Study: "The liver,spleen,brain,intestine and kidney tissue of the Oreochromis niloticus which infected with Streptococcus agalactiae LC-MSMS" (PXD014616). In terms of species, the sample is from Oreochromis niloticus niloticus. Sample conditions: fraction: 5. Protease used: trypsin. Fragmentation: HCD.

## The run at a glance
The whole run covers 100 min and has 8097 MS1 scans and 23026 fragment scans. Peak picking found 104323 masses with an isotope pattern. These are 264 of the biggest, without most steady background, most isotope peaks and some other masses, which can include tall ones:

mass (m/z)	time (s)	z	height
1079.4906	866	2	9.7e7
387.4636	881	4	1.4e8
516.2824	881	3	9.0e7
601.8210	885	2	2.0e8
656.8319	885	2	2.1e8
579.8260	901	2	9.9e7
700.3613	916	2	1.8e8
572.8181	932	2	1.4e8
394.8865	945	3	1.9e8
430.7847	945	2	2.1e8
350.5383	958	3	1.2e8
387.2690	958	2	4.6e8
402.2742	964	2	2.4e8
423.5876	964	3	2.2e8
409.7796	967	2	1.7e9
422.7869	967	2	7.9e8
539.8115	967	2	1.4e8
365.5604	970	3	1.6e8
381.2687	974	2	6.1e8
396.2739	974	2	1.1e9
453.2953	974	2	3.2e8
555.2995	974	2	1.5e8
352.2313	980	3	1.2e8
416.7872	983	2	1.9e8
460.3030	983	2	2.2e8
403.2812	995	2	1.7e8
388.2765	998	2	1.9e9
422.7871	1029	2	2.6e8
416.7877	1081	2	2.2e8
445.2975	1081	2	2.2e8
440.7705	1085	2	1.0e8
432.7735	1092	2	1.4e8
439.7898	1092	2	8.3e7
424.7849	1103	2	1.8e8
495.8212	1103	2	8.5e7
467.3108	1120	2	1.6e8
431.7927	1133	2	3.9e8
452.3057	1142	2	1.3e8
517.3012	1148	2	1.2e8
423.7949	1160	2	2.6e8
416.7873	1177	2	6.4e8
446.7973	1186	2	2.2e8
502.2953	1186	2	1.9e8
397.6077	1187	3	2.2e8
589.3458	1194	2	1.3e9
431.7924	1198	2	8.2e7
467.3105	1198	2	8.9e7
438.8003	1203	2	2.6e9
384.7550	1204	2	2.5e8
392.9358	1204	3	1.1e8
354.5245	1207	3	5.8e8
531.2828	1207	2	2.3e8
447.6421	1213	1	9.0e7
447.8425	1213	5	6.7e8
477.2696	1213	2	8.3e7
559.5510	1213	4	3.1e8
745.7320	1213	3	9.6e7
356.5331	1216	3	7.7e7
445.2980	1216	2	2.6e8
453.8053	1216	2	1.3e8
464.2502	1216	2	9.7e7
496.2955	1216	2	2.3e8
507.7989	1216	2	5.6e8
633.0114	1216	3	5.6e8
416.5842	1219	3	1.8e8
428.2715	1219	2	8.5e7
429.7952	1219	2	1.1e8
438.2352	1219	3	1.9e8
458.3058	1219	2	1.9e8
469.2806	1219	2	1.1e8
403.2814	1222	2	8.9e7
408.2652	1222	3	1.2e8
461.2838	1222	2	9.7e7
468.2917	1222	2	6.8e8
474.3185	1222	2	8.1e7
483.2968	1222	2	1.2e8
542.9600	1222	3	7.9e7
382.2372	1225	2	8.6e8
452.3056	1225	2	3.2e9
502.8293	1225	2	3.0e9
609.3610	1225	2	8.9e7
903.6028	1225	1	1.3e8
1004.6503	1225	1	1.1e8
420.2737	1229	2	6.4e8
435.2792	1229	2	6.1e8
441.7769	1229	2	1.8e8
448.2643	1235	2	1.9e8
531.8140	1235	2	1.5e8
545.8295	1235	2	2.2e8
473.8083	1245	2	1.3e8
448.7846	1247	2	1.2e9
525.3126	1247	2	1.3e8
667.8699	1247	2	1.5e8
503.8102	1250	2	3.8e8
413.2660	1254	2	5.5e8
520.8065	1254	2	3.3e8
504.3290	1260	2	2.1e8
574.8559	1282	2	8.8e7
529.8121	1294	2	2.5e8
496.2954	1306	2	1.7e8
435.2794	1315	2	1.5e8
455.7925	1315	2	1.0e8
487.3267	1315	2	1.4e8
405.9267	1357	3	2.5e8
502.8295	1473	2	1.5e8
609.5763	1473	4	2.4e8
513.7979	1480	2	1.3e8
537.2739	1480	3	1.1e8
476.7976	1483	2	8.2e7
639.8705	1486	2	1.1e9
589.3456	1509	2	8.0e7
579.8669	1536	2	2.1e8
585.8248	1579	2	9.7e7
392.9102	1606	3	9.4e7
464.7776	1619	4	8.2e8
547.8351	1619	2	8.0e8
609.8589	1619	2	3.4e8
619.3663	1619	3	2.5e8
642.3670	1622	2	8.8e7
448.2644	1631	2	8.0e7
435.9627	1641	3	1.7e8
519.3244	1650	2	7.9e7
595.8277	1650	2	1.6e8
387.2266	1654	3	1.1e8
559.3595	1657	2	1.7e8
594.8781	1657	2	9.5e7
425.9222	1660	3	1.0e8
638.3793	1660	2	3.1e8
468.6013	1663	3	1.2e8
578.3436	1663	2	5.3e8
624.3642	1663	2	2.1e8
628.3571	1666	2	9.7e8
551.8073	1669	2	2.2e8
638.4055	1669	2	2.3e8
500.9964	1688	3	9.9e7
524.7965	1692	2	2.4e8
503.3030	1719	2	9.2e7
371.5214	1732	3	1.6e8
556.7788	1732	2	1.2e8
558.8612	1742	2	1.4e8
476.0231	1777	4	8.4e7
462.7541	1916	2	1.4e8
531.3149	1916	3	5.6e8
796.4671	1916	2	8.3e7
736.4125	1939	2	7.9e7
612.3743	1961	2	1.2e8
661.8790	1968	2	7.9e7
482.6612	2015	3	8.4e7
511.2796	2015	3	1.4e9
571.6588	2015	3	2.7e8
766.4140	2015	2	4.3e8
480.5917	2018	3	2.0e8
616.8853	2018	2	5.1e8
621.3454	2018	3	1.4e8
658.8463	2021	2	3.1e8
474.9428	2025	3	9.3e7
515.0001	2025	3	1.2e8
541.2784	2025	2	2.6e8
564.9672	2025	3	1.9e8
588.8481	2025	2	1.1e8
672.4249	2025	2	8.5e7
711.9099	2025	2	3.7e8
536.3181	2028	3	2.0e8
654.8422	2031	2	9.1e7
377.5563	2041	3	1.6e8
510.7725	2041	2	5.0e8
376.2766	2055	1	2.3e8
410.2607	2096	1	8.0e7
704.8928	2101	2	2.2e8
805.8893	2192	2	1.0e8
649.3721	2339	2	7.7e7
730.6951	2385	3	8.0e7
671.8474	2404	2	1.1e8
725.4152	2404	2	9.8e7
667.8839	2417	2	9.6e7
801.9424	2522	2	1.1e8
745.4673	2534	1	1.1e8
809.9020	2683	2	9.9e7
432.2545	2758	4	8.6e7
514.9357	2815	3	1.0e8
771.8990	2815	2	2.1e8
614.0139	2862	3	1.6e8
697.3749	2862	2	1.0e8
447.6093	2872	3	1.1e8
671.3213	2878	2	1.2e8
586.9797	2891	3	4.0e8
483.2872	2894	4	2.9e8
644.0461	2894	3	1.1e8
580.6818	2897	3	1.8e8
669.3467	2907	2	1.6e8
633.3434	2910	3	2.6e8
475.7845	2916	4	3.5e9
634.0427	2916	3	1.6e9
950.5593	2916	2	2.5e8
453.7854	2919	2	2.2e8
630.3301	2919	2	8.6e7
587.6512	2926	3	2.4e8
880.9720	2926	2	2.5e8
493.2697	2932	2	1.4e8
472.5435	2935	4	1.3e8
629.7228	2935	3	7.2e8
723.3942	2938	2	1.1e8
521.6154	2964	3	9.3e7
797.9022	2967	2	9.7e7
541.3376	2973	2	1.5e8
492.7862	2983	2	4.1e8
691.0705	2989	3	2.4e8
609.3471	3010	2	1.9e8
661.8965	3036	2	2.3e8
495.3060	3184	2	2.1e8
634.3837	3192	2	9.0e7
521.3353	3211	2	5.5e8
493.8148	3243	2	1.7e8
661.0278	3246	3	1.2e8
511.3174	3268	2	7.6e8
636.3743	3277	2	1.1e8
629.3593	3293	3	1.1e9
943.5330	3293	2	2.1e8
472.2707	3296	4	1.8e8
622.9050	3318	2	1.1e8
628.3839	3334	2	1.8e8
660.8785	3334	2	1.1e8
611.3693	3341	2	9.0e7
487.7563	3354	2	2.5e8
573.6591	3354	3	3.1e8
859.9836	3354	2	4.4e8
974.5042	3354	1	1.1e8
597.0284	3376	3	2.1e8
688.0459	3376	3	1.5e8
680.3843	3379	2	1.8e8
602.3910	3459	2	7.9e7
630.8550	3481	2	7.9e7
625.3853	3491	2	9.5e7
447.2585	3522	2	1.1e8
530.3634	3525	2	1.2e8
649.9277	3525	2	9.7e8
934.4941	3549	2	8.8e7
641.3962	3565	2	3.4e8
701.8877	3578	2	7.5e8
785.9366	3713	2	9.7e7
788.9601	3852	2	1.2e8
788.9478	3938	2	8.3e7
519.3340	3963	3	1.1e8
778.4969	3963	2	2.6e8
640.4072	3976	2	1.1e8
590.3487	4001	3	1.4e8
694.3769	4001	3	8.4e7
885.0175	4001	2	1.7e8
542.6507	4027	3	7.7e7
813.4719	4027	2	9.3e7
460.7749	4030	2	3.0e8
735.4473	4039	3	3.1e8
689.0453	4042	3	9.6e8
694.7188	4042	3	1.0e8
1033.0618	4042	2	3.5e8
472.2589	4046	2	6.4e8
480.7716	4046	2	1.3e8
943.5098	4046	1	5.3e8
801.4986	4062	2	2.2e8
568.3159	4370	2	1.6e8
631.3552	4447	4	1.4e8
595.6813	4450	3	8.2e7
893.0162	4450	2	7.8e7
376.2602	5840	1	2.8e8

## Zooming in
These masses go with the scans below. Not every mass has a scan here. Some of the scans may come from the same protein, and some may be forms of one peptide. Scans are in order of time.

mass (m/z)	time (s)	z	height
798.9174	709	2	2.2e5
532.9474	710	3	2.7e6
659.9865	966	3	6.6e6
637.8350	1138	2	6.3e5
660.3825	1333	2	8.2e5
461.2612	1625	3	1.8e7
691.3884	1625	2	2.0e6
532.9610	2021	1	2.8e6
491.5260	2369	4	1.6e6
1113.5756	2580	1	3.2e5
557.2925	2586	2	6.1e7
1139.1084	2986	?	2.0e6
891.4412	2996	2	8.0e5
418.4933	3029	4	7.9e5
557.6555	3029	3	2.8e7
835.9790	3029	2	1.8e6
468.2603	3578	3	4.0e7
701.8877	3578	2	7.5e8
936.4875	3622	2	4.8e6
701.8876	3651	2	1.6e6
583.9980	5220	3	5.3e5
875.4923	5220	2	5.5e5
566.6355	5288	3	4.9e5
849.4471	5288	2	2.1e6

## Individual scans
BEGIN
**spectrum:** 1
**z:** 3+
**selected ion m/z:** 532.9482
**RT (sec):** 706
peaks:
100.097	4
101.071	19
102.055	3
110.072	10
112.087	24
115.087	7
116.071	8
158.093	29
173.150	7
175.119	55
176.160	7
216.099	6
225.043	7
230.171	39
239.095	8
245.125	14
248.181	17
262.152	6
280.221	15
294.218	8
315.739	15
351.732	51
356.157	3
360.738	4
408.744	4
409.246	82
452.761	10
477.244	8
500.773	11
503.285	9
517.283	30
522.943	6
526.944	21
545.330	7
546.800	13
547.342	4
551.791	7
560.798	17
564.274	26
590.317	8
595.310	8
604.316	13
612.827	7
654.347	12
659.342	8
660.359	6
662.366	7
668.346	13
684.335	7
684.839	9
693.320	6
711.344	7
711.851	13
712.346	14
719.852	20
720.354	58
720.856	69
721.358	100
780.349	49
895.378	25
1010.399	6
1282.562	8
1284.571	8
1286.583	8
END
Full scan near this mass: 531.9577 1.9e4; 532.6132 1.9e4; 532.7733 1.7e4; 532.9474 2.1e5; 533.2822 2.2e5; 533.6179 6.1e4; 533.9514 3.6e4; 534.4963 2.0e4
Peptide call: (tmt)-K(tmt)DDSESSQSR 99%
Peak labels:
409.246	b3^2
175.119	y1
351.732	b2^2
780.349	y7
230.171	cleaved tag
517.283	b5^2
158.093	y1-NH3
564.274	y5
895.378	y8
112.087	imm. R-NH3
526.944	prec-H2O^3
101.071	imm. Q
560.798	b6^2
245.125	y2-NH3
604.316	b7^2
668.346	b8^2
452.761	b4^2
477.244	y4
595.310	b7-H2O^2
659.342	b8-H2O^2
294.218	b1^2
551.791	b6-H2O^2
216.099	int SQ
1010.399	y9
262.152	y2
693.320	y6
102.055	imm. E

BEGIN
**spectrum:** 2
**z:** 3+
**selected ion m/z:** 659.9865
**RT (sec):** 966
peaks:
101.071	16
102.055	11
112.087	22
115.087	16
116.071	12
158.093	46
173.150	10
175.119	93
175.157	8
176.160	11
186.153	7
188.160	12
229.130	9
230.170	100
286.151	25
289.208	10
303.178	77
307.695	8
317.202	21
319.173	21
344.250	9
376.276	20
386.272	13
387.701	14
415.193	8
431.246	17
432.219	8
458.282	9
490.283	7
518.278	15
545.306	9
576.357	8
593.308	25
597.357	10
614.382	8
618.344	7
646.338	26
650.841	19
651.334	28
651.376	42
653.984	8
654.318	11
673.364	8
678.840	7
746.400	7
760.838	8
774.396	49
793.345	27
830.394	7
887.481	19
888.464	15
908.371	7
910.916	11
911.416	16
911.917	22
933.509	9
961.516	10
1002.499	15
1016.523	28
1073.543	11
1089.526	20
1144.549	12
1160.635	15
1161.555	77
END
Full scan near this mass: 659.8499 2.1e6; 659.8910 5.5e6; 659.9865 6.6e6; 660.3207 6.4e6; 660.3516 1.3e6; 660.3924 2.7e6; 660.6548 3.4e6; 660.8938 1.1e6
Peptide call: (tmt)-LDRPGNSTDGNSSESGR 90%
Peak labels:
230.170	cleaved tag
175.119	y1
158.093	y1-NH3
793.345	y8
593.308	b9^2
112.087	imm. R-NH3
319.173	y3
654.318	prec-H2O^3 13C
102.055	imm. E
597.357	b3-NH3
458.282	b2
307.695	b3^2
653.984	prec-H2O^3
760.838	y15^2
614.382	b3
830.394	b14^2
908.371	y9
678.840	b11^2
Probable co-eluting peptide: (tmt)-SNSQQLEGAR, 2+, precursor 659.85. Ions: y3 303.178, b2 431.246, y4 432.219, b3 518.278, y5 545.306, b4 646.338, y6 673.364, b5 774.396, b6 887.481, y9 1002.499, b7 1016.523, b8 1073.543

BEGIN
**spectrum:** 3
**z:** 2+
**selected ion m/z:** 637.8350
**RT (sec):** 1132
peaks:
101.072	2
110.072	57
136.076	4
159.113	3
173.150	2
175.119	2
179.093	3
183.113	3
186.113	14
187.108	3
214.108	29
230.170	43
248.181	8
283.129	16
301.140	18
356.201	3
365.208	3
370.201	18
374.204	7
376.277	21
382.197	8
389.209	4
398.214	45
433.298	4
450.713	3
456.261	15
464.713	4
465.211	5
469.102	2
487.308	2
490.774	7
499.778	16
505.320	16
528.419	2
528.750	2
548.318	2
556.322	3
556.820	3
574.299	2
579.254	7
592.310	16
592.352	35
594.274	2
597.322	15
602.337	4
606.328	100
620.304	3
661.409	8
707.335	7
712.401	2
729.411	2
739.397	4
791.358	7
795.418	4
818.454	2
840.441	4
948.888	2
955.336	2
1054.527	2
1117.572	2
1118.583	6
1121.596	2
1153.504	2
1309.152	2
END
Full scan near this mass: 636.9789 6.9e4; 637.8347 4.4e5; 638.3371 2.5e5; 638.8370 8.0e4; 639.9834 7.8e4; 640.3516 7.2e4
Peptide call: not identified

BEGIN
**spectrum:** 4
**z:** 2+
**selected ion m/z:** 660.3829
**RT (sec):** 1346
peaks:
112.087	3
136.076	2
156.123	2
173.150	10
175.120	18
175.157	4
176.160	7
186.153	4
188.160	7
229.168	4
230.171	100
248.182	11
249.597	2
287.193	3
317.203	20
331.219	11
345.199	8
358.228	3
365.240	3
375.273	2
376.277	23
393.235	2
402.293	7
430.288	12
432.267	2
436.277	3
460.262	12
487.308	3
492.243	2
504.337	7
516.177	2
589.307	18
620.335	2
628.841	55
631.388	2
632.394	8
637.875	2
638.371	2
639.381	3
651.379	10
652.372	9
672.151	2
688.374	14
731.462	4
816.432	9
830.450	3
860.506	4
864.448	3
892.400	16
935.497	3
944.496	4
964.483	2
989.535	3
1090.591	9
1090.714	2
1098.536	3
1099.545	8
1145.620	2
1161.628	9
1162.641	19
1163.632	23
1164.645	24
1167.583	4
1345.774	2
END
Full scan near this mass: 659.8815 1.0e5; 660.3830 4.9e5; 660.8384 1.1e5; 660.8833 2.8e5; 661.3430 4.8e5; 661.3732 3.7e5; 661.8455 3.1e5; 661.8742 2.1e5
Peptide call: (tmt)-TEEVQQK(tmt) 99%
Peak labels:
230.171	cleaved tag
376.277	y1
589.307	b3
688.374	b4
460.262	b2
331.219	b1
651.379	prec-H2O^2
816.432	b5
632.394	y3
504.337	y2
860.506	y5
731.462	y4
944.496	b6
487.308	y2-NH3
432.267	a2

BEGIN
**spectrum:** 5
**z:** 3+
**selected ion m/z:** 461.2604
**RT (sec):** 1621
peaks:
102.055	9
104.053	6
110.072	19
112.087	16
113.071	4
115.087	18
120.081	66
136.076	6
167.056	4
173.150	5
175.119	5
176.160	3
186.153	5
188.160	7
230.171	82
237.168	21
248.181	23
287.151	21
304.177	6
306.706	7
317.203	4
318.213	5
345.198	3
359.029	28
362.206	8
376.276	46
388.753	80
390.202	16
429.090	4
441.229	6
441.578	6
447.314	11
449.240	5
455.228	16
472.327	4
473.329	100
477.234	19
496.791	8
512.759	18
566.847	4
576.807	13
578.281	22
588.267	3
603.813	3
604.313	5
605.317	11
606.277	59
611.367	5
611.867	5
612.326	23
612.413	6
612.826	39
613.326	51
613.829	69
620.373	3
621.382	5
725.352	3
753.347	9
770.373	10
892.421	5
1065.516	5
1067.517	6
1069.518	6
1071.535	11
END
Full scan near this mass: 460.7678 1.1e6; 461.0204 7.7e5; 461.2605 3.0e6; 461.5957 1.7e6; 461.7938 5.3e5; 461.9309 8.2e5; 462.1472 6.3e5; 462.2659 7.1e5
Peptide call: (tmt)-C(cam)SEFRPK(tmt) 99%
Peak labels:
473.329	y2
230.171	cleaved tag
388.753	y4^2
120.081	imm. F
606.277	b3
376.276	y1
578.281	a3
237.168	y2^2
477.234	b2
390.202	b1
112.087	imm. R-NH3
455.228	b5^2
102.055	imm. E
753.347	b4
362.206	a1
496.791	y6^2
306.706	y3-NH3^2
304.177	int FR
449.240	a2
892.421	b5-NH3
725.352	a4
588.267	b3-H2O

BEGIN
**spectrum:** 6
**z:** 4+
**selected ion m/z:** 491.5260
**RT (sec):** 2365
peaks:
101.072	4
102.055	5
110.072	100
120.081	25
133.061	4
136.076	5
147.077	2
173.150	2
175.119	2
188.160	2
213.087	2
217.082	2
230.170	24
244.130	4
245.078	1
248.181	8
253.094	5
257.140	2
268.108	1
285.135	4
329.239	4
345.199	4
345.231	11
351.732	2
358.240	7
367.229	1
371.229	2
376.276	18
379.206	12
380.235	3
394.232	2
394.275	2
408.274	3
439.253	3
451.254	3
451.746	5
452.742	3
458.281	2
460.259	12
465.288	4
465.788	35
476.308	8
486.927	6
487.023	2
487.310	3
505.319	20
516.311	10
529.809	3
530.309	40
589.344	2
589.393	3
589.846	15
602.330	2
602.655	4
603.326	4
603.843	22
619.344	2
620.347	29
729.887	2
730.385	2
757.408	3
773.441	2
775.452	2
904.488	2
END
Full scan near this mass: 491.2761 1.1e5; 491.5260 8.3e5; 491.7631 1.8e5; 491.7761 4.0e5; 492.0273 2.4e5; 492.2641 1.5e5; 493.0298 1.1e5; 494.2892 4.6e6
Peptide call: (tmt)-DK(tmt)IDEFHDEK(tmt) 99%
Peak labels:
110.072	imm. H
530.309	b5^2
465.788	b4^2
620.347	y3
120.081	imm. F
230.170	cleaved tag
603.843	b6^2
505.319	y2
376.276	y1
379.206	y4^2
486.927	b8^3
253.094	int HD
102.055	imm. E
603.326	y3-NH3
345.199	b1
285.135	int FH
452.742	y5^2
757.408	y4
487.310	y2-H2O
408.274	b3^2
351.732	b2^2
487.023	prec-H2O^4
217.082	int DE-CO
257.140	int FH-CO
730.385	b8^2 13C
729.887	b8^2
245.078	int DE

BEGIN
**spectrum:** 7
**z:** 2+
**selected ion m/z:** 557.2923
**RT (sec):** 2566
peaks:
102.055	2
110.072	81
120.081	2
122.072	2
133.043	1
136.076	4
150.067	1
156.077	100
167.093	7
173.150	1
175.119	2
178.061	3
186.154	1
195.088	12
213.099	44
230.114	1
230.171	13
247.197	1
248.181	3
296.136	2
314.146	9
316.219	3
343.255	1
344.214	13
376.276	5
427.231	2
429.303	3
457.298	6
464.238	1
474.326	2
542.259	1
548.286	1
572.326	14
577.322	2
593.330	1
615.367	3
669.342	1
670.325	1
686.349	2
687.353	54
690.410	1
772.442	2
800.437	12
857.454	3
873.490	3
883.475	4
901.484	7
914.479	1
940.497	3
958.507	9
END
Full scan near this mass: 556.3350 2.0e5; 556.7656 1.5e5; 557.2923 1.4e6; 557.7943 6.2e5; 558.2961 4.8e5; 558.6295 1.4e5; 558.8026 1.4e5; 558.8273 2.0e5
Peptide call: (tmt)-NIDDLTGH 99%
Peak labels:
156.077	y1
110.072	imm. H
687.353	b4
213.099	y2
572.326	b3
230.171	cleaved tag
344.214	b1
800.437	b5
195.088	y2-H2O
958.507	b7
314.146	y3
901.484	b6
457.298	b2
883.475	b6-H2O
429.303	a2
316.219	a1
873.490	a6
940.497	b7-H2O
772.442	a5
427.231	y4
296.136	y3-H2O
542.259	y5
548.286	prec-H2O^2
670.325	b4-NH3
669.342	b4-H2O

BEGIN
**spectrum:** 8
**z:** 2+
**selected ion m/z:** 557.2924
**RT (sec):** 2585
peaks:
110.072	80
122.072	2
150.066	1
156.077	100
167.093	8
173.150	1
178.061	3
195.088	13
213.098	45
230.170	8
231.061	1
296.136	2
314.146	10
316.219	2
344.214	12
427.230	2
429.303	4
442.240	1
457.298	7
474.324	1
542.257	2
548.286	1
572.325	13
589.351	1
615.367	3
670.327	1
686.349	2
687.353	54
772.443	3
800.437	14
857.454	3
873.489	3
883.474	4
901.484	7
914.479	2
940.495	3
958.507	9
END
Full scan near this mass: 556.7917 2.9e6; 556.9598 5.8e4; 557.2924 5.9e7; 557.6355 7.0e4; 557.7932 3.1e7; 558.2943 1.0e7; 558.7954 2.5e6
Same precursor as scan 7 and at about the same time. The peaks in common include that scan's b5, b6, b7, y1, y2, y3, y4 and y5.
Peptide call: (tmt)-NIDDLTGH 99%
Peak labels:
156.077	y1
110.072	imm. H
687.353	b4
213.098	y2
800.437	b5
195.088	y2-H2O
572.325	b3
344.214	b1
314.146	y3
958.507	b7
230.170	cleaved tag
457.298	b2
901.484	b6
429.303	a2
883.474	b6-H2O
772.443	a5
873.489	a6
940.495	b7-H2O
427.230	y4
316.219	a1
296.136	y3-H2O
542.257	y5
670.327	b4-NH3
548.286	prec-H2O^2
231.061	int DD

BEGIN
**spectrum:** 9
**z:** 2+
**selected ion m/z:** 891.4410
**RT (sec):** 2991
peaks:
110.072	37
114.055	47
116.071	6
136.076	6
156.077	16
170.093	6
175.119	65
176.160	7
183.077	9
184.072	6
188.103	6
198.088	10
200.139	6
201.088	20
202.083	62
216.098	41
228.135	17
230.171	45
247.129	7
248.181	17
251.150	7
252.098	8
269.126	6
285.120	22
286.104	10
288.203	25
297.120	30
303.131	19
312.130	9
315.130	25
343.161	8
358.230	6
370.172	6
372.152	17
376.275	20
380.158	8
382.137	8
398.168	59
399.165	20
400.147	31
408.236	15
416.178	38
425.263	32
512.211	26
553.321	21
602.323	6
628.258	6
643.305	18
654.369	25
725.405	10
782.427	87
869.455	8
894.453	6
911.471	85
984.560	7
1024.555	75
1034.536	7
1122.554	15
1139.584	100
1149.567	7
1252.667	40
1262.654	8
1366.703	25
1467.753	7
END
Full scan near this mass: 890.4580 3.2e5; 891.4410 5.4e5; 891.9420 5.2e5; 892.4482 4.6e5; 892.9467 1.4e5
Peptide call: (ac)-ASNTNIDIEGATQHLR 99%
Peak labels:
1139.584	y10
782.427	y7
911.471	y8
1024.555	y9
175.119	y1
202.083	int SN
398.168	b4-H2O
114.055	b1
216.098	int NT
1252.667	y11
416.178	b4
110.072	imm. H
425.263	y3
297.120	b3-H2O
512.211	b5-H2O
654.369	y5
315.130	b3
288.203	y2
1366.703	y12
285.120	int SNT-H2O
553.321	y4
201.088	b2
303.131	int SNT
643.305	b6
228.135	int NI
408.236	y3-NH3
1122.554	y10-NH3
198.088	int NT-H2O
725.405	y6
183.077	b2-H2O
343.161	int NID
1467.753	y13
251.150	int HL
188.103	int NT-CO
200.139	int NI-CO
184.072	int SN-H2O

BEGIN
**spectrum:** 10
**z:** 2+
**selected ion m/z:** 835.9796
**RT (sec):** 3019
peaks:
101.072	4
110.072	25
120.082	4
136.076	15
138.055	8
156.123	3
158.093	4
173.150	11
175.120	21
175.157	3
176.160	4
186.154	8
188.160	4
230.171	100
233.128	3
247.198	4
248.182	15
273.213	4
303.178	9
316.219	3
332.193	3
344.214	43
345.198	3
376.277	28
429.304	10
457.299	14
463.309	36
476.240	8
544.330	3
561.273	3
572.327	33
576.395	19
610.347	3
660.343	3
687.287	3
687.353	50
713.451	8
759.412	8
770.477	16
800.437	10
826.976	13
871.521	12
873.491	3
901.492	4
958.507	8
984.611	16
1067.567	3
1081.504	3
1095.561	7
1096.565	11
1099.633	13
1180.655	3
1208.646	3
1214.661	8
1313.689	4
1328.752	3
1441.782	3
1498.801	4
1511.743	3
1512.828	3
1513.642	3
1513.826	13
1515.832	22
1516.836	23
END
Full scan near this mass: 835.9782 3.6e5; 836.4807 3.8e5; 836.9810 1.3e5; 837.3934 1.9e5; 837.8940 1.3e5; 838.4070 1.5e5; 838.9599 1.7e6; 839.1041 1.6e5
Against scan 8, this peptide measures about 557.37 Da heavier. Recurring here: scan 8's b1, b2, b3, b4, b5, b6 and b7. Shifted by that mass: that scan's y1 to 713.451 (y4 here), y2 to 770.477 (y5 here), y3 to 871.521 (y6 here), y4 to 984.611 (y7 here), y5 to 1099.633 (y8 here).
Peptide call: (tmt)-NIDDLTGHLSK(tmt) 99%
Peak labels:
230.171	cleaved tag
687.353	b4
344.214	b1
463.309	y2
572.327	b3
376.277	y1
110.072	imm. H
576.395	y3
770.477	y5
984.611	y7
457.299	b2
1099.633	y8
826.976	prec-H2O^2
871.521	y6
800.437	b5
429.304	a2
958.507	b7
1214.661	y9
713.451	y4
1095.561	b8
901.492	b6
316.219	a1
1180.655	a9
1208.646	b9
544.330	a3
1067.567	a8
873.491	a6

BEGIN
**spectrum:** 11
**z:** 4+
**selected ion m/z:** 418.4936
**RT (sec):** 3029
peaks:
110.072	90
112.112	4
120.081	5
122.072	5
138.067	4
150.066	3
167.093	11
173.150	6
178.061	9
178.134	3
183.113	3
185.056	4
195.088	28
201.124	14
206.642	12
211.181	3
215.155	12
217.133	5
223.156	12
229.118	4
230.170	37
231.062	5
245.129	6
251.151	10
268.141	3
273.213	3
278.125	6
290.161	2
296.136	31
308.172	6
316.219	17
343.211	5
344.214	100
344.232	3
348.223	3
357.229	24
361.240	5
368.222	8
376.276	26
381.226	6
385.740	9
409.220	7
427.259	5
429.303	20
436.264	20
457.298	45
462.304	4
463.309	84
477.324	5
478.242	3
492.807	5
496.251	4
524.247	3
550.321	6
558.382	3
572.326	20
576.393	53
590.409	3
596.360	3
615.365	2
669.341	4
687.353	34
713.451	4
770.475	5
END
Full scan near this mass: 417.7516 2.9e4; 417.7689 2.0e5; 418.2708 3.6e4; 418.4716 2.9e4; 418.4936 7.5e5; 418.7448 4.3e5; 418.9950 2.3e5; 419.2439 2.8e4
The same neutral mass as scan 10, at another charge and at about the same time. Shared peaks include scan 10's b2, b3, b4, y1, y2, y3, y4 and y5.
Peptide call: (tmt)-NIDDLTGHLSK(tmt) 99%
Peak labels:
344.214	b1
110.072	imm. H
463.309	y2
576.393	y3
457.298	b2
230.170	cleaved tag
687.353	b4
296.136	int TGH
195.088	int GH
376.276	y1
357.229	y4^2
572.326	b3
436.264	y6^2
429.303	a2
316.219	a1
201.124	int LS
223.156	y2-H2O^2
167.093	int GH-CO
251.151	int HL
385.740	y5^2
409.220	int LTGH
550.321	y8^2
278.125	int TGH-H2O
308.172	int GHL
492.807	y7^2
231.062	int DD
770.475	y5
427.259	y6-H2O^2
713.451	y4
669.341	b4-H2O
229.118	int ID
348.223	y4-H2O^2
558.382	y3-H2O
183.113	int LS-H2O

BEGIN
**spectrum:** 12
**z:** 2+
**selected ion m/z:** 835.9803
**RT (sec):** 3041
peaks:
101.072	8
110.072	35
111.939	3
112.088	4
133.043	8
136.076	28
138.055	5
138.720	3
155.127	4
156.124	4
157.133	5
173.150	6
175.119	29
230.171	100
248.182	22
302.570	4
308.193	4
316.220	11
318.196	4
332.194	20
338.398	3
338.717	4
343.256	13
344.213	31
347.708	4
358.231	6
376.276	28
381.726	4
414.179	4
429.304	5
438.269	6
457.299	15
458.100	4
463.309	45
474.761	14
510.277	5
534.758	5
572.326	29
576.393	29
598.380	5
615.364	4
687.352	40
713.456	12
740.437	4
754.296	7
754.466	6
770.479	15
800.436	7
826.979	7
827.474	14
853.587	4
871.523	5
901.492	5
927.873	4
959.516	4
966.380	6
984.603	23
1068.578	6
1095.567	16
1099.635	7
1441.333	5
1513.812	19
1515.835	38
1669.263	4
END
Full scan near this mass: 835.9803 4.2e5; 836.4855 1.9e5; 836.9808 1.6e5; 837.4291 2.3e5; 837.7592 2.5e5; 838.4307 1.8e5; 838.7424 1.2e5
Same neutral mass as scan 11, at another charge and at about the same time. Recurring here: that scan's b2, b3, b4, y1, y2, y3, y4 and y5.
Peptide call: (tmt)-NIDDLTGHLSK(tmt) 99%
Peak labels:
230.171	cleaved tag
463.309	y2
687.352	b4
110.072	imm. H
344.213	b1
576.393	y3
572.326	b3
376.276	y1
984.603	y7
1095.567	b8
457.299	b2
770.479	y5
827.474	prec-NH3^2
713.456	y4
316.220	a1
826.979	prec-H2O^2
1099.635	y8
800.436	b5
871.523	y6
901.492	b6
429.304	a2

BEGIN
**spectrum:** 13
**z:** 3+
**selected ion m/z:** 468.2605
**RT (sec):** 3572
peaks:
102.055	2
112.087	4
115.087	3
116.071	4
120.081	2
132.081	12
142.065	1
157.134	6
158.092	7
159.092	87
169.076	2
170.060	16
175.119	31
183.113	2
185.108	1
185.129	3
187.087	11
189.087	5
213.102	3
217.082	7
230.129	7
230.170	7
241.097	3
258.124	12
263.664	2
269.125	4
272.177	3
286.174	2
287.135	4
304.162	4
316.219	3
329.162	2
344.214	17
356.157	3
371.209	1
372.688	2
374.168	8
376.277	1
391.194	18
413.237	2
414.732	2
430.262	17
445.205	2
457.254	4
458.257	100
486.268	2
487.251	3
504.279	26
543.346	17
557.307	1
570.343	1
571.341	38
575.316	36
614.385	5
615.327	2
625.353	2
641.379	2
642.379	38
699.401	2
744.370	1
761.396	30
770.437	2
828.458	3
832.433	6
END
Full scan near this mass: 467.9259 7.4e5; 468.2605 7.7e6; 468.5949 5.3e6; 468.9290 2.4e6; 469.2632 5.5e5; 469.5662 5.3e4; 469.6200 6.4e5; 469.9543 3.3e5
Peptide call: (tmt)-NNLAWALSER 99%
Peak labels:
458.257	b2
159.092	imm. W
571.341	b3
642.379	b4
575.316	y5
175.119	y1
761.396	y6
504.279	y4
391.194	y3
344.214	b1
430.262	a2
543.346	a3
258.124	int AW
374.168	y3-NH3
217.082	int SE
230.170	cleaved tag
230.129	int AW-CO
158.092	y1-NH3
832.433	y7
157.134	int LA-CO
614.385	a4
189.087	int SE-CO
112.087	imm. R-NH3
304.162	y2
287.135	y2-NH3
185.129	int LA
487.251	y4-NH3
316.219	a1
828.458	b5
372.688	y6-NH3^2
102.055	imm. E
329.162	int AWA
486.268	y4-H2O
625.353	b4-NH3
744.370	y6-NH3
557.307	y5-H2O
371.209	int LAW

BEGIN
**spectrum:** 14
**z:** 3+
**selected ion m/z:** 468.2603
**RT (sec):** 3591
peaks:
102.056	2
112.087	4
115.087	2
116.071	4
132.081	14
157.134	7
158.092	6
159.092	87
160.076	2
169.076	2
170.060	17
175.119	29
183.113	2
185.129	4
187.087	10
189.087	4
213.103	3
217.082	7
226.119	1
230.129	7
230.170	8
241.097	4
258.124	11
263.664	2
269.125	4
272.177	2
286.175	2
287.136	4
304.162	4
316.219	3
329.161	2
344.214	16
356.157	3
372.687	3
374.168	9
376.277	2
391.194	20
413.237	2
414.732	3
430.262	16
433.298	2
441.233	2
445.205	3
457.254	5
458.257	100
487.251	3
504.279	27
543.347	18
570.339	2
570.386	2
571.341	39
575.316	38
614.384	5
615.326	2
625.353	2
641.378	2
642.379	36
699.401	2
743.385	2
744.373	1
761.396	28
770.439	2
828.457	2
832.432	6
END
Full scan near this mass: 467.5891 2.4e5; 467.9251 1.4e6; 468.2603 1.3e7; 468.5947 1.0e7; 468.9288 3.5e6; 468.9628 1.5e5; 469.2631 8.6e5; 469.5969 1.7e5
Same precursor as scan 13 and at about the same time. The peaks in common include that scan's b5, y1, y2, y3, y4, y5, y6 and y7.
Peptide call: (tmt)-NNLAWALSER 99%
Peak labels:
458.257	b2
159.092	imm. W
571.341	b3
575.316	y5
642.379	b4
175.119	y1
761.396	y6
504.279	y4
391.194	y3
543.347	a3
430.262	a2
344.214	b1
258.124	int AW
374.168	y3-NH3
230.170	cleaved tag
217.082	int SE
230.129	int AW-CO
157.134	int LA-CO
832.432	y7
158.092	y1-NH3
614.384	a4
287.136	y2-NH3
189.087	int SE-CO
112.087	imm. R-NH3
304.162	y2
185.129	int LA
487.251	y4-NH3
316.219	a1
372.687	y6-NH3^2
828.457	b5
329.161	int AWA
625.353	b4-NH3
743.385	y6-H2O
441.233	b2-NH3
102.056	imm. E
744.373	y6-NH3

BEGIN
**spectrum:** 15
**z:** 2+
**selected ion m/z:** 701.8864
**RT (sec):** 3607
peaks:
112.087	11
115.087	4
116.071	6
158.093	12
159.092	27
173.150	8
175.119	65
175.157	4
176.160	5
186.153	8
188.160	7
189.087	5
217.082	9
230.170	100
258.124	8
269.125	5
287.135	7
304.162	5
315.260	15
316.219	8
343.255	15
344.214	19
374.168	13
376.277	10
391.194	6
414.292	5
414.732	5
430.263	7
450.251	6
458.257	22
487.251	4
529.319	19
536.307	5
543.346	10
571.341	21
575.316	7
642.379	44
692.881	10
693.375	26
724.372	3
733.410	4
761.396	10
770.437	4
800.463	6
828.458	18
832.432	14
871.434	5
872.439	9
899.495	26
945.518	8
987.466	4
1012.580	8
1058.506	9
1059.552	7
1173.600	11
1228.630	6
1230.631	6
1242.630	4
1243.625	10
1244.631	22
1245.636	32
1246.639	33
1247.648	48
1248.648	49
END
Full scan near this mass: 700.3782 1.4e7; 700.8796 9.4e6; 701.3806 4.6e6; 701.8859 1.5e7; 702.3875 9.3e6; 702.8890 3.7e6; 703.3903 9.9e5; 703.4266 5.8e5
The same neutral mass as scan 14, in a different charge state and at about the same time. Recurring here: that scan's b4, b5, y1, y2, y3, y5, y6 and y7.
Peptide call: (tmt)-NNLAWALSER 99%
Peak labels:
230.170	cleaved tag
175.119	y1
642.379	b4
159.092	imm. W
899.495	b6
693.375	prec-NH3^2
458.257	b2
571.341	b3
344.214	b1
828.458	b5
832.432	y7
374.168	y3-NH3
158.093	y1-NH3
112.087	imm. R-NH3
692.881	prec-H2O^2
761.396	y6
543.346	a3
217.082	int SE
945.518	y8
258.124	int AW
1012.580	b7
316.219	a1
575.316	y5
430.263	a2
287.135	y2-NH3
1059.552	y9
391.194	y3
800.463	a5
304.162	y2
189.087	int SE-CO
487.251	y4-NH3

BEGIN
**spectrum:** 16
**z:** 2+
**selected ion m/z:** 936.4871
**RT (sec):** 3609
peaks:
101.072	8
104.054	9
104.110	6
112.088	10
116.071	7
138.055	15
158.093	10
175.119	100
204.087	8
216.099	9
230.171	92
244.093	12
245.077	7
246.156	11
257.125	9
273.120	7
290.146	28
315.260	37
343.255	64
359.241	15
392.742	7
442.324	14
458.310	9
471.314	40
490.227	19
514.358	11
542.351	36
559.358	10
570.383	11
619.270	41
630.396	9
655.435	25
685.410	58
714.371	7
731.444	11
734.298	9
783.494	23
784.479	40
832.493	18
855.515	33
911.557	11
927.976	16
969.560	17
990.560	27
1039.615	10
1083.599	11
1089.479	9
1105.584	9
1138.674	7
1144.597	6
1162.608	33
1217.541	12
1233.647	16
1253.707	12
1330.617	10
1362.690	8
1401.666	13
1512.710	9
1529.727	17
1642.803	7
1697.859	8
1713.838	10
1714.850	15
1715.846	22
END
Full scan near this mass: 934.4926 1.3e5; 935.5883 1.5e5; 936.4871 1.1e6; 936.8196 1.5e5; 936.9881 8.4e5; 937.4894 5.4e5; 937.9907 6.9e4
Peptide call: (tmt)-IQALQQQVDEAEDR 99%
Peak labels:
175.119	y1
230.171	cleaved tag
343.255	b1
619.270	y5
471.314	b2
315.260	a1
542.351	b3
290.146	y2
655.435	b4
783.494	b5
490.227	y4
1529.727	y13
927.976	prec-NH3^2
1401.666	y12
1217.541	y10
1253.707	b9
911.557	b6
514.358	a3
158.093	y1-NH3
1330.617	y11
1039.615	b7
112.088	imm. R-NH3
734.298	y6
1089.479	y9
257.125	int QQ
101.072	imm. Q
1697.859	b13
273.120	y2-NH3
1138.674	b8
245.077	int DE

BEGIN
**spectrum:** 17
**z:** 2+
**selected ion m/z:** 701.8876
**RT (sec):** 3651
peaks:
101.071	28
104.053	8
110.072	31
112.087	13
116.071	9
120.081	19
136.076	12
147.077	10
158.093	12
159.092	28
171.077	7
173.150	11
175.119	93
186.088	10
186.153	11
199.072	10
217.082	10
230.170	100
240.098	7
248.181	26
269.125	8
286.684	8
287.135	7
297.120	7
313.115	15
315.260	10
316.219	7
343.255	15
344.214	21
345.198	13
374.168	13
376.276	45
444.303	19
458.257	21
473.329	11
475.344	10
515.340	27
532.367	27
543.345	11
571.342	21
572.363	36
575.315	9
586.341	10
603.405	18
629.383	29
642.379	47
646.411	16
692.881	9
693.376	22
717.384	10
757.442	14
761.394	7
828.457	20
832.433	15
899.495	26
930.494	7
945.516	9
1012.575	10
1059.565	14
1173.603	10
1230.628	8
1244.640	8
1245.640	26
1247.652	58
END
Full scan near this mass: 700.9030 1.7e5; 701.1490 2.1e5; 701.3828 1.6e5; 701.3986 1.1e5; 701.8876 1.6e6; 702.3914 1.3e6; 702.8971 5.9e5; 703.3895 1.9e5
The same neutral mass as scan 13, at another charge. Recurring here: that scan's b2, b3, b4, b5, y1, y5, y6 and y7.
Peptide call: (tmt)-NNLAWALSER 99%
Peak labels:
230.170	cleaved tag
175.119	y1
642.379	b4
159.092	imm. W
899.495	b6
693.376	prec-NH3^2
571.342	b3
458.257	b2
344.214	b1
828.457	b5
832.433	y7
1059.565	y9
374.168	y3-NH3
112.087	imm. R-NH3
158.093	y1-NH3
543.345	a3
1012.575	b7
575.315	y5
945.516	y8
692.881	prec-H2O^2
316.219	a1
761.394	y6
287.135	y2-NH3

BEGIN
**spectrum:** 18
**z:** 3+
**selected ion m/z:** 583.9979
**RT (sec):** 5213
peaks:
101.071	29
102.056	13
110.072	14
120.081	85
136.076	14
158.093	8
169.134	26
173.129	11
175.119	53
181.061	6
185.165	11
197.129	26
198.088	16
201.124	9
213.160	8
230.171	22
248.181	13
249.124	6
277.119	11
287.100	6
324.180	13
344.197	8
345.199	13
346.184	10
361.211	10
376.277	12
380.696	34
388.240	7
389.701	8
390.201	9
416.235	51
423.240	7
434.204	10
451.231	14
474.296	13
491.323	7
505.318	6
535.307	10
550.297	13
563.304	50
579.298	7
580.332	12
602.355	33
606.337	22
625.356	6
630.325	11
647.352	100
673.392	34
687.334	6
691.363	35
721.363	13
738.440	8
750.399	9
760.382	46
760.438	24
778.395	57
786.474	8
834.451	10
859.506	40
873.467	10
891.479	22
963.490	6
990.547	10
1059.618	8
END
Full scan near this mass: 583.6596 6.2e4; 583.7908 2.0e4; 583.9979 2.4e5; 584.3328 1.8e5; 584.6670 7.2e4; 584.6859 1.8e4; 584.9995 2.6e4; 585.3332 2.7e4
Peptide call: (tmt)-DAFQSIVLPVFER 99%
Peak labels:
647.352	y5
120.081	imm. F
778.395	b5
175.119	y1
416.235	b2
563.304	b3
760.382	b5-H2O
859.506	y7
691.363	b4
101.071	imm. Q
197.129	int PV
169.134	int PV-CO
760.438	y6
230.171	cleaved tag
891.479	b6
451.231	y3
324.180	y5^2
345.199	b1
102.056	imm. E
550.297	y4
630.325	y5-NH3
185.165	int IV-CO
277.119	int FE
173.129	int SI-CO
535.307	a3
873.467	b6-H2O
990.547	b7
434.204	y3-NH3
750.399	a5
201.124	int SI
213.160	int IV
344.197	int PVF
1059.618	y9
158.093	y1-NH3
388.240	a2
249.124	int FE-CO

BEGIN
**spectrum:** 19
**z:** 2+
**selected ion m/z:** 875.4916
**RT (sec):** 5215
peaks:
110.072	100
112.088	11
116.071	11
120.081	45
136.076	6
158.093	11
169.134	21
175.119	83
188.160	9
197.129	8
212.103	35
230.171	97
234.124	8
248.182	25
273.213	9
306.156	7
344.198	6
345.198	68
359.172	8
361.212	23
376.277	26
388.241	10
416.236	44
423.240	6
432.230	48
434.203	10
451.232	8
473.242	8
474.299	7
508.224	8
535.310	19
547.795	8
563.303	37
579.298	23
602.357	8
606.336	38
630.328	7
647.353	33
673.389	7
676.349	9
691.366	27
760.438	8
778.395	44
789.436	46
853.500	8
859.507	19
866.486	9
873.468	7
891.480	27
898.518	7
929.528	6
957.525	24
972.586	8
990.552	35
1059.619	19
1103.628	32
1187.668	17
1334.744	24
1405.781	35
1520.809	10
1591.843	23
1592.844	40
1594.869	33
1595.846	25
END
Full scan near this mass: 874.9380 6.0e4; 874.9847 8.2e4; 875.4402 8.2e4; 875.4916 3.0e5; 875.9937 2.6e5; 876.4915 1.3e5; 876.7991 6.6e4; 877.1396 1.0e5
The same neutral mass as scan 18, in a different charge state and at about the same time. Recurring here: that scan's b6, b7, y1, y3, y5, y6, y7 and y9.
Peptide call: (tmt)-DAFQSIVLPVFER 99%
Peak labels:
230.171	cleaved tag
175.119	y1
345.198	b1
120.081	imm. F
778.395	b5
416.236	b2
563.303	b3
990.552	b7
1405.781	y12
647.353	y5
1103.628	b8
691.366	b4
891.480	b6
1334.744	y11
169.134	int PV-CO
535.310	a3
1059.619	y9
859.507	y7
1187.668	y10
112.088	imm. R-NH3
158.093	y1-NH3
388.241	a2
434.203	y3-NH3
866.486	prec-H2O^2
972.586	y8
451.232	y3
197.129	int PV
760.438	y6
473.242	int PVFE
630.328	y5-NH3
873.468	b6-H2O
344.198	int PVF

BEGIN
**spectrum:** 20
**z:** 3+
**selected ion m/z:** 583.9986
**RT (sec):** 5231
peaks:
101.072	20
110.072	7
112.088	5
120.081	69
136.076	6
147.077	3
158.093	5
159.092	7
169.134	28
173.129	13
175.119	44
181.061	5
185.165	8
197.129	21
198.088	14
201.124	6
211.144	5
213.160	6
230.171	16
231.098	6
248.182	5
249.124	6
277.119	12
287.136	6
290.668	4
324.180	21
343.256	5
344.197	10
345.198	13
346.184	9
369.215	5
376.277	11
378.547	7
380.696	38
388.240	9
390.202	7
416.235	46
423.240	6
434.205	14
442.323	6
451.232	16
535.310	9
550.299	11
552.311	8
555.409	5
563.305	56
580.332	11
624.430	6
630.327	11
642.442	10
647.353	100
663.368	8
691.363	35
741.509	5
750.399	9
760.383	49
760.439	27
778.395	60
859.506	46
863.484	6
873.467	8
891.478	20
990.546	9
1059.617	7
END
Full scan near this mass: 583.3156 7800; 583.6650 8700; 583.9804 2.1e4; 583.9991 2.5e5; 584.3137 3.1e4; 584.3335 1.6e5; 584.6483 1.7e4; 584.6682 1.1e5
The same precursor as scan 18 and at about the same time. Shared peaks include that scan's y1, y3, y4, y5, y5^2, y6, y7 and y9.
Peptide call: (tmt)-DAFQSIVLPVFER 99%
Peak labels:
647.353	y5
120.081	imm. F
778.395	b5
563.305	b3
760.383	b5-H2O
859.506	y7
416.235	b2
175.119	y1
691.363	b4
169.134	int PV-CO
760.439	y6
197.129	int PV
324.180	y5^2
891.478	b6
101.072	imm. Q
451.232	y3
230.171	cleaved tag
434.205	y3-NH3
173.129	int SI-CO
345.198	b1
277.119	int FE
630.327	y5-NH3
550.299	y4
344.197	int PVF
535.310	a3
990.546	b7
388.240	a2
750.399	a5
873.467	b6-H2O
663.368	a4
185.165	int IV-CO
1059.617	y9
863.484	a6
287.136	y2-NH3
249.124	int FE-CO
201.124	int SI
213.160	int IV
112.088	imm. R-NH3
158.093	y1-NH3
211.144	int LP

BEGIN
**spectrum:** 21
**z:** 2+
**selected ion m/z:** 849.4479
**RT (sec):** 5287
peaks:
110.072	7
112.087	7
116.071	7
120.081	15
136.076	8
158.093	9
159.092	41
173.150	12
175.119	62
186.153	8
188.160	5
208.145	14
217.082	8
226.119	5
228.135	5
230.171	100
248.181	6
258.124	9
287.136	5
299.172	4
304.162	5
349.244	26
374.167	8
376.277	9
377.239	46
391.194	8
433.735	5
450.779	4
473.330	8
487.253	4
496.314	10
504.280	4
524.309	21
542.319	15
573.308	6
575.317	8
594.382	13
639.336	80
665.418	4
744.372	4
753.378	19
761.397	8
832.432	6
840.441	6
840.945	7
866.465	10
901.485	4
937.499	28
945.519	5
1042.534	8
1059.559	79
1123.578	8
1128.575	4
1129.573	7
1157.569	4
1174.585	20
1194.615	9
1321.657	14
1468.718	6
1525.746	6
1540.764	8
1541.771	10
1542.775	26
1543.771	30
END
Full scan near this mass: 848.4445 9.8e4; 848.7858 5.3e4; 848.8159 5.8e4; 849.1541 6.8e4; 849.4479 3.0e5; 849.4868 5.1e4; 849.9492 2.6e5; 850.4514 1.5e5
Against scan 17, the neutral mass is about 295.12 Da heavier. Recurring here: that scan's y1, y5, y6, y7, y8 and y9. Shifted by that mass: scan 17's b1 to 639.336 (b3 here), b2 to 753.378 (b4 here), b3 to 866.465 (b5 here), b4 to 937.499 (b6 here), b5 to 1123.578 (b7 here).
Peptide call: (tmt)-FFN(deam)NLAWALSER 99%
Peak labels:
230.171	cleaved tag
639.336	b3
1059.559	y9
175.119	y1
377.239	b1
159.092	imm. W
937.499	b6
349.244	a1
524.309	b2
1174.585	y10
753.378	b4
120.081	imm. F
1321.657	y11
496.314	a2
866.465	b5
158.093	y1-NH3
258.124	int AW
1194.615	b8
217.082	int SE
1042.534	y9-NH3
575.317	y5
391.194	y3
1123.578	b7
374.167	y3-NH3
761.397	y6
112.087	imm. R-NH3
840.945	prec-H2O^2 13C
840.441	prec-H2O^2
832.432	y7
287.136	y2-NH3
228.135	int NL
304.162	y2
945.519	y8
299.172	int NLA
487.253	y4-NH3
1157.569	y10-NH3
744.372	y6-NH3
504.280	y4

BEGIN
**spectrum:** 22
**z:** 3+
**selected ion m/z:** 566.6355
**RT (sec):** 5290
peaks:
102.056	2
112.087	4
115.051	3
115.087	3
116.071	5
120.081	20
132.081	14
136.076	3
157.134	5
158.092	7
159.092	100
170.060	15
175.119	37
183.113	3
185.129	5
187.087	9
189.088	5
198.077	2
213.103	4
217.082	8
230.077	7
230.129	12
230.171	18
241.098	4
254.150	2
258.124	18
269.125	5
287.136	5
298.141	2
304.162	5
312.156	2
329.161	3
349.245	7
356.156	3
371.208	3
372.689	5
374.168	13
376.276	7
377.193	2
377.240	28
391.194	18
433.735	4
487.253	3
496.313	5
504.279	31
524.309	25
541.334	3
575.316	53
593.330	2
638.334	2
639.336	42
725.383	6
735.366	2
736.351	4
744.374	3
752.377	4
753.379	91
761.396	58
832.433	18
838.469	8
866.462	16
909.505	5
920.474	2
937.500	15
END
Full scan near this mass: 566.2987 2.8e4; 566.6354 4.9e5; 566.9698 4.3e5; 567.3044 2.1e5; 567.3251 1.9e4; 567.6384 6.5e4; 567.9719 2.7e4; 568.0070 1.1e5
The same neutral mass as scan 21, in a different charge state and at about the same time. Recurring here: that scan's b6, y1, y2, y3, y4, y5, y6 and y7.
Peptide call: (tmt)-FFN(deam)NLAWALSER 98%
Peak labels:
159.092	imm. W
753.379	b4
761.396	y6
575.316	y5
639.336	b3
175.119	y1
504.279	y4
377.240	b1
524.309	b2
120.081	imm. F
391.194	y3
230.171	cleaved tag
258.124	int AW
832.433	y7
866.462	b5
937.500	b6
374.168	y3-NH3
230.129	int AW-CO
217.082	int SE
838.469	a5
158.092	y1-NH3
230.077	int N(deam)N
349.245	a1
725.383	a4
287.136	y2-NH3
157.134	int LA-CO
185.129	int LA
496.313	a2
189.088	int SE-CO
909.505	a6
304.162	y2
372.689	y6-NH3^2
112.087	imm. R-NH3
736.351	b4-NH3
329.161	int AWA
371.208	int LAW
487.253	y4-NH3
744.374	y6-NH3
102.056	imm. E
735.366	b4-H2O
920.474	b6-NH3

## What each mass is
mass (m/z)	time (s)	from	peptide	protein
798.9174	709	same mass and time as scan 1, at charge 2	(tmt)-K(tmt)DDSESSQSR	EDC4
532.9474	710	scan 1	(tmt)-K(tmt)DDSESSQSR	EDC4
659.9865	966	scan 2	(tmt)-LDRPGNSTDGNSSESGR	EDC4
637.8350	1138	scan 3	no label	-
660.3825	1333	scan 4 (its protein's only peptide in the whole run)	(tmt)-TEEVQQK(tmt)	sun1b (rests on one peptide)
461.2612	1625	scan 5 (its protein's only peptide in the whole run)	(tmt)-C(cam)SEFRPK(tmt)	hmgb1a (rests on one peptide)
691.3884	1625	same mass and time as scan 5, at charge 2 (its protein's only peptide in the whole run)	(tmt)-C(cam)SEFRPK(tmt)	hmgb1a (rests on one peptide)
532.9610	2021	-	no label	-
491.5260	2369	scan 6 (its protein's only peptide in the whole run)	(tmt)-DK(tmt)IDEFHDEK(tmt)	utp3 (rests on one peptide)
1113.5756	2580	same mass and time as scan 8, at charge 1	(tmt)-NIDDLTGH	Hemoglobin subunit alpha-B (A0A669CMU2) (or a close relative)
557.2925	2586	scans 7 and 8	(tmt)-NIDDLTGH	Hemoglobin subunit alpha-B (A0A669CMU2) (or a close relative)
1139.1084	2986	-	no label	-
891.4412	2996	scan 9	(ac)-ASNTNIDIEGATQHLR	EDC4
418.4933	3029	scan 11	(tmt)-NIDDLTGHLSK(tmt)	Hemoglobin subunit alpha-B (A0A669CMU2) (or a close relative)
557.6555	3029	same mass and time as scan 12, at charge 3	(tmt)-NIDDLTGHLSK(tmt)	Hemoglobin subunit alpha-B (A0A669CMU2) (or a close relative)
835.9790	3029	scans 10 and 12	(tmt)-NIDDLTGHLSK(tmt)	Hemoglobin subunit alpha-B (A0A669CMU2) (or a close relative)
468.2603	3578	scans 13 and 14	(tmt)-NNLAWALSER	Hemoglobin subunit alpha-B (A0A669CMU2) (or a close relative)
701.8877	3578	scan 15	(tmt)-NNLAWALSER	Hemoglobin subunit alpha-B (A0A669CMU2) (or a close relative)
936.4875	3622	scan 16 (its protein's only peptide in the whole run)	(tmt)-IQALQQQVDEAEDR	TPM4 (rests on one peptide)
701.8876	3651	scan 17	(tmt)-NNLAWALSER	Hemoglobin subunit alpha-B (A0A669CMU2) (or a close relative)
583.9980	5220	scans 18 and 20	(tmt)-DAFQSIVLPVFER	EDC4
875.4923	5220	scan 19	(tmt)-DAFQSIVLPVFER	EDC4
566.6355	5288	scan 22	(tmt)-FFN(deam)NLAWALSER	Hemoglobin subunit alpha-B (A0A669CMU2) (or a close relative)
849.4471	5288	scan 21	(tmt)-FFN(deam)NLAWALSER	Hemoglobin subunit alpha-B (A0A669CMU2) (or a close relative)

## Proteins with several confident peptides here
- Scans 1, 2, 9, 18, 19 and 20: 4 peptides of Enhancer of mRNA-decapping protein 4 (EDC4, I3JYP3). These scans cover residues 2-17, 22-38, 931-940 and 1110-1122 of its 1392 residues.
- Scans 7, 8, 10, 11, 12, 13, 14, 15, 17, 21 and 22: 4 peptides of Hemoglobin subunit alpha-B (LOC109201896, A0A669CMU2). These scans cover residues 200-210 and 256-267 of its 269 residues.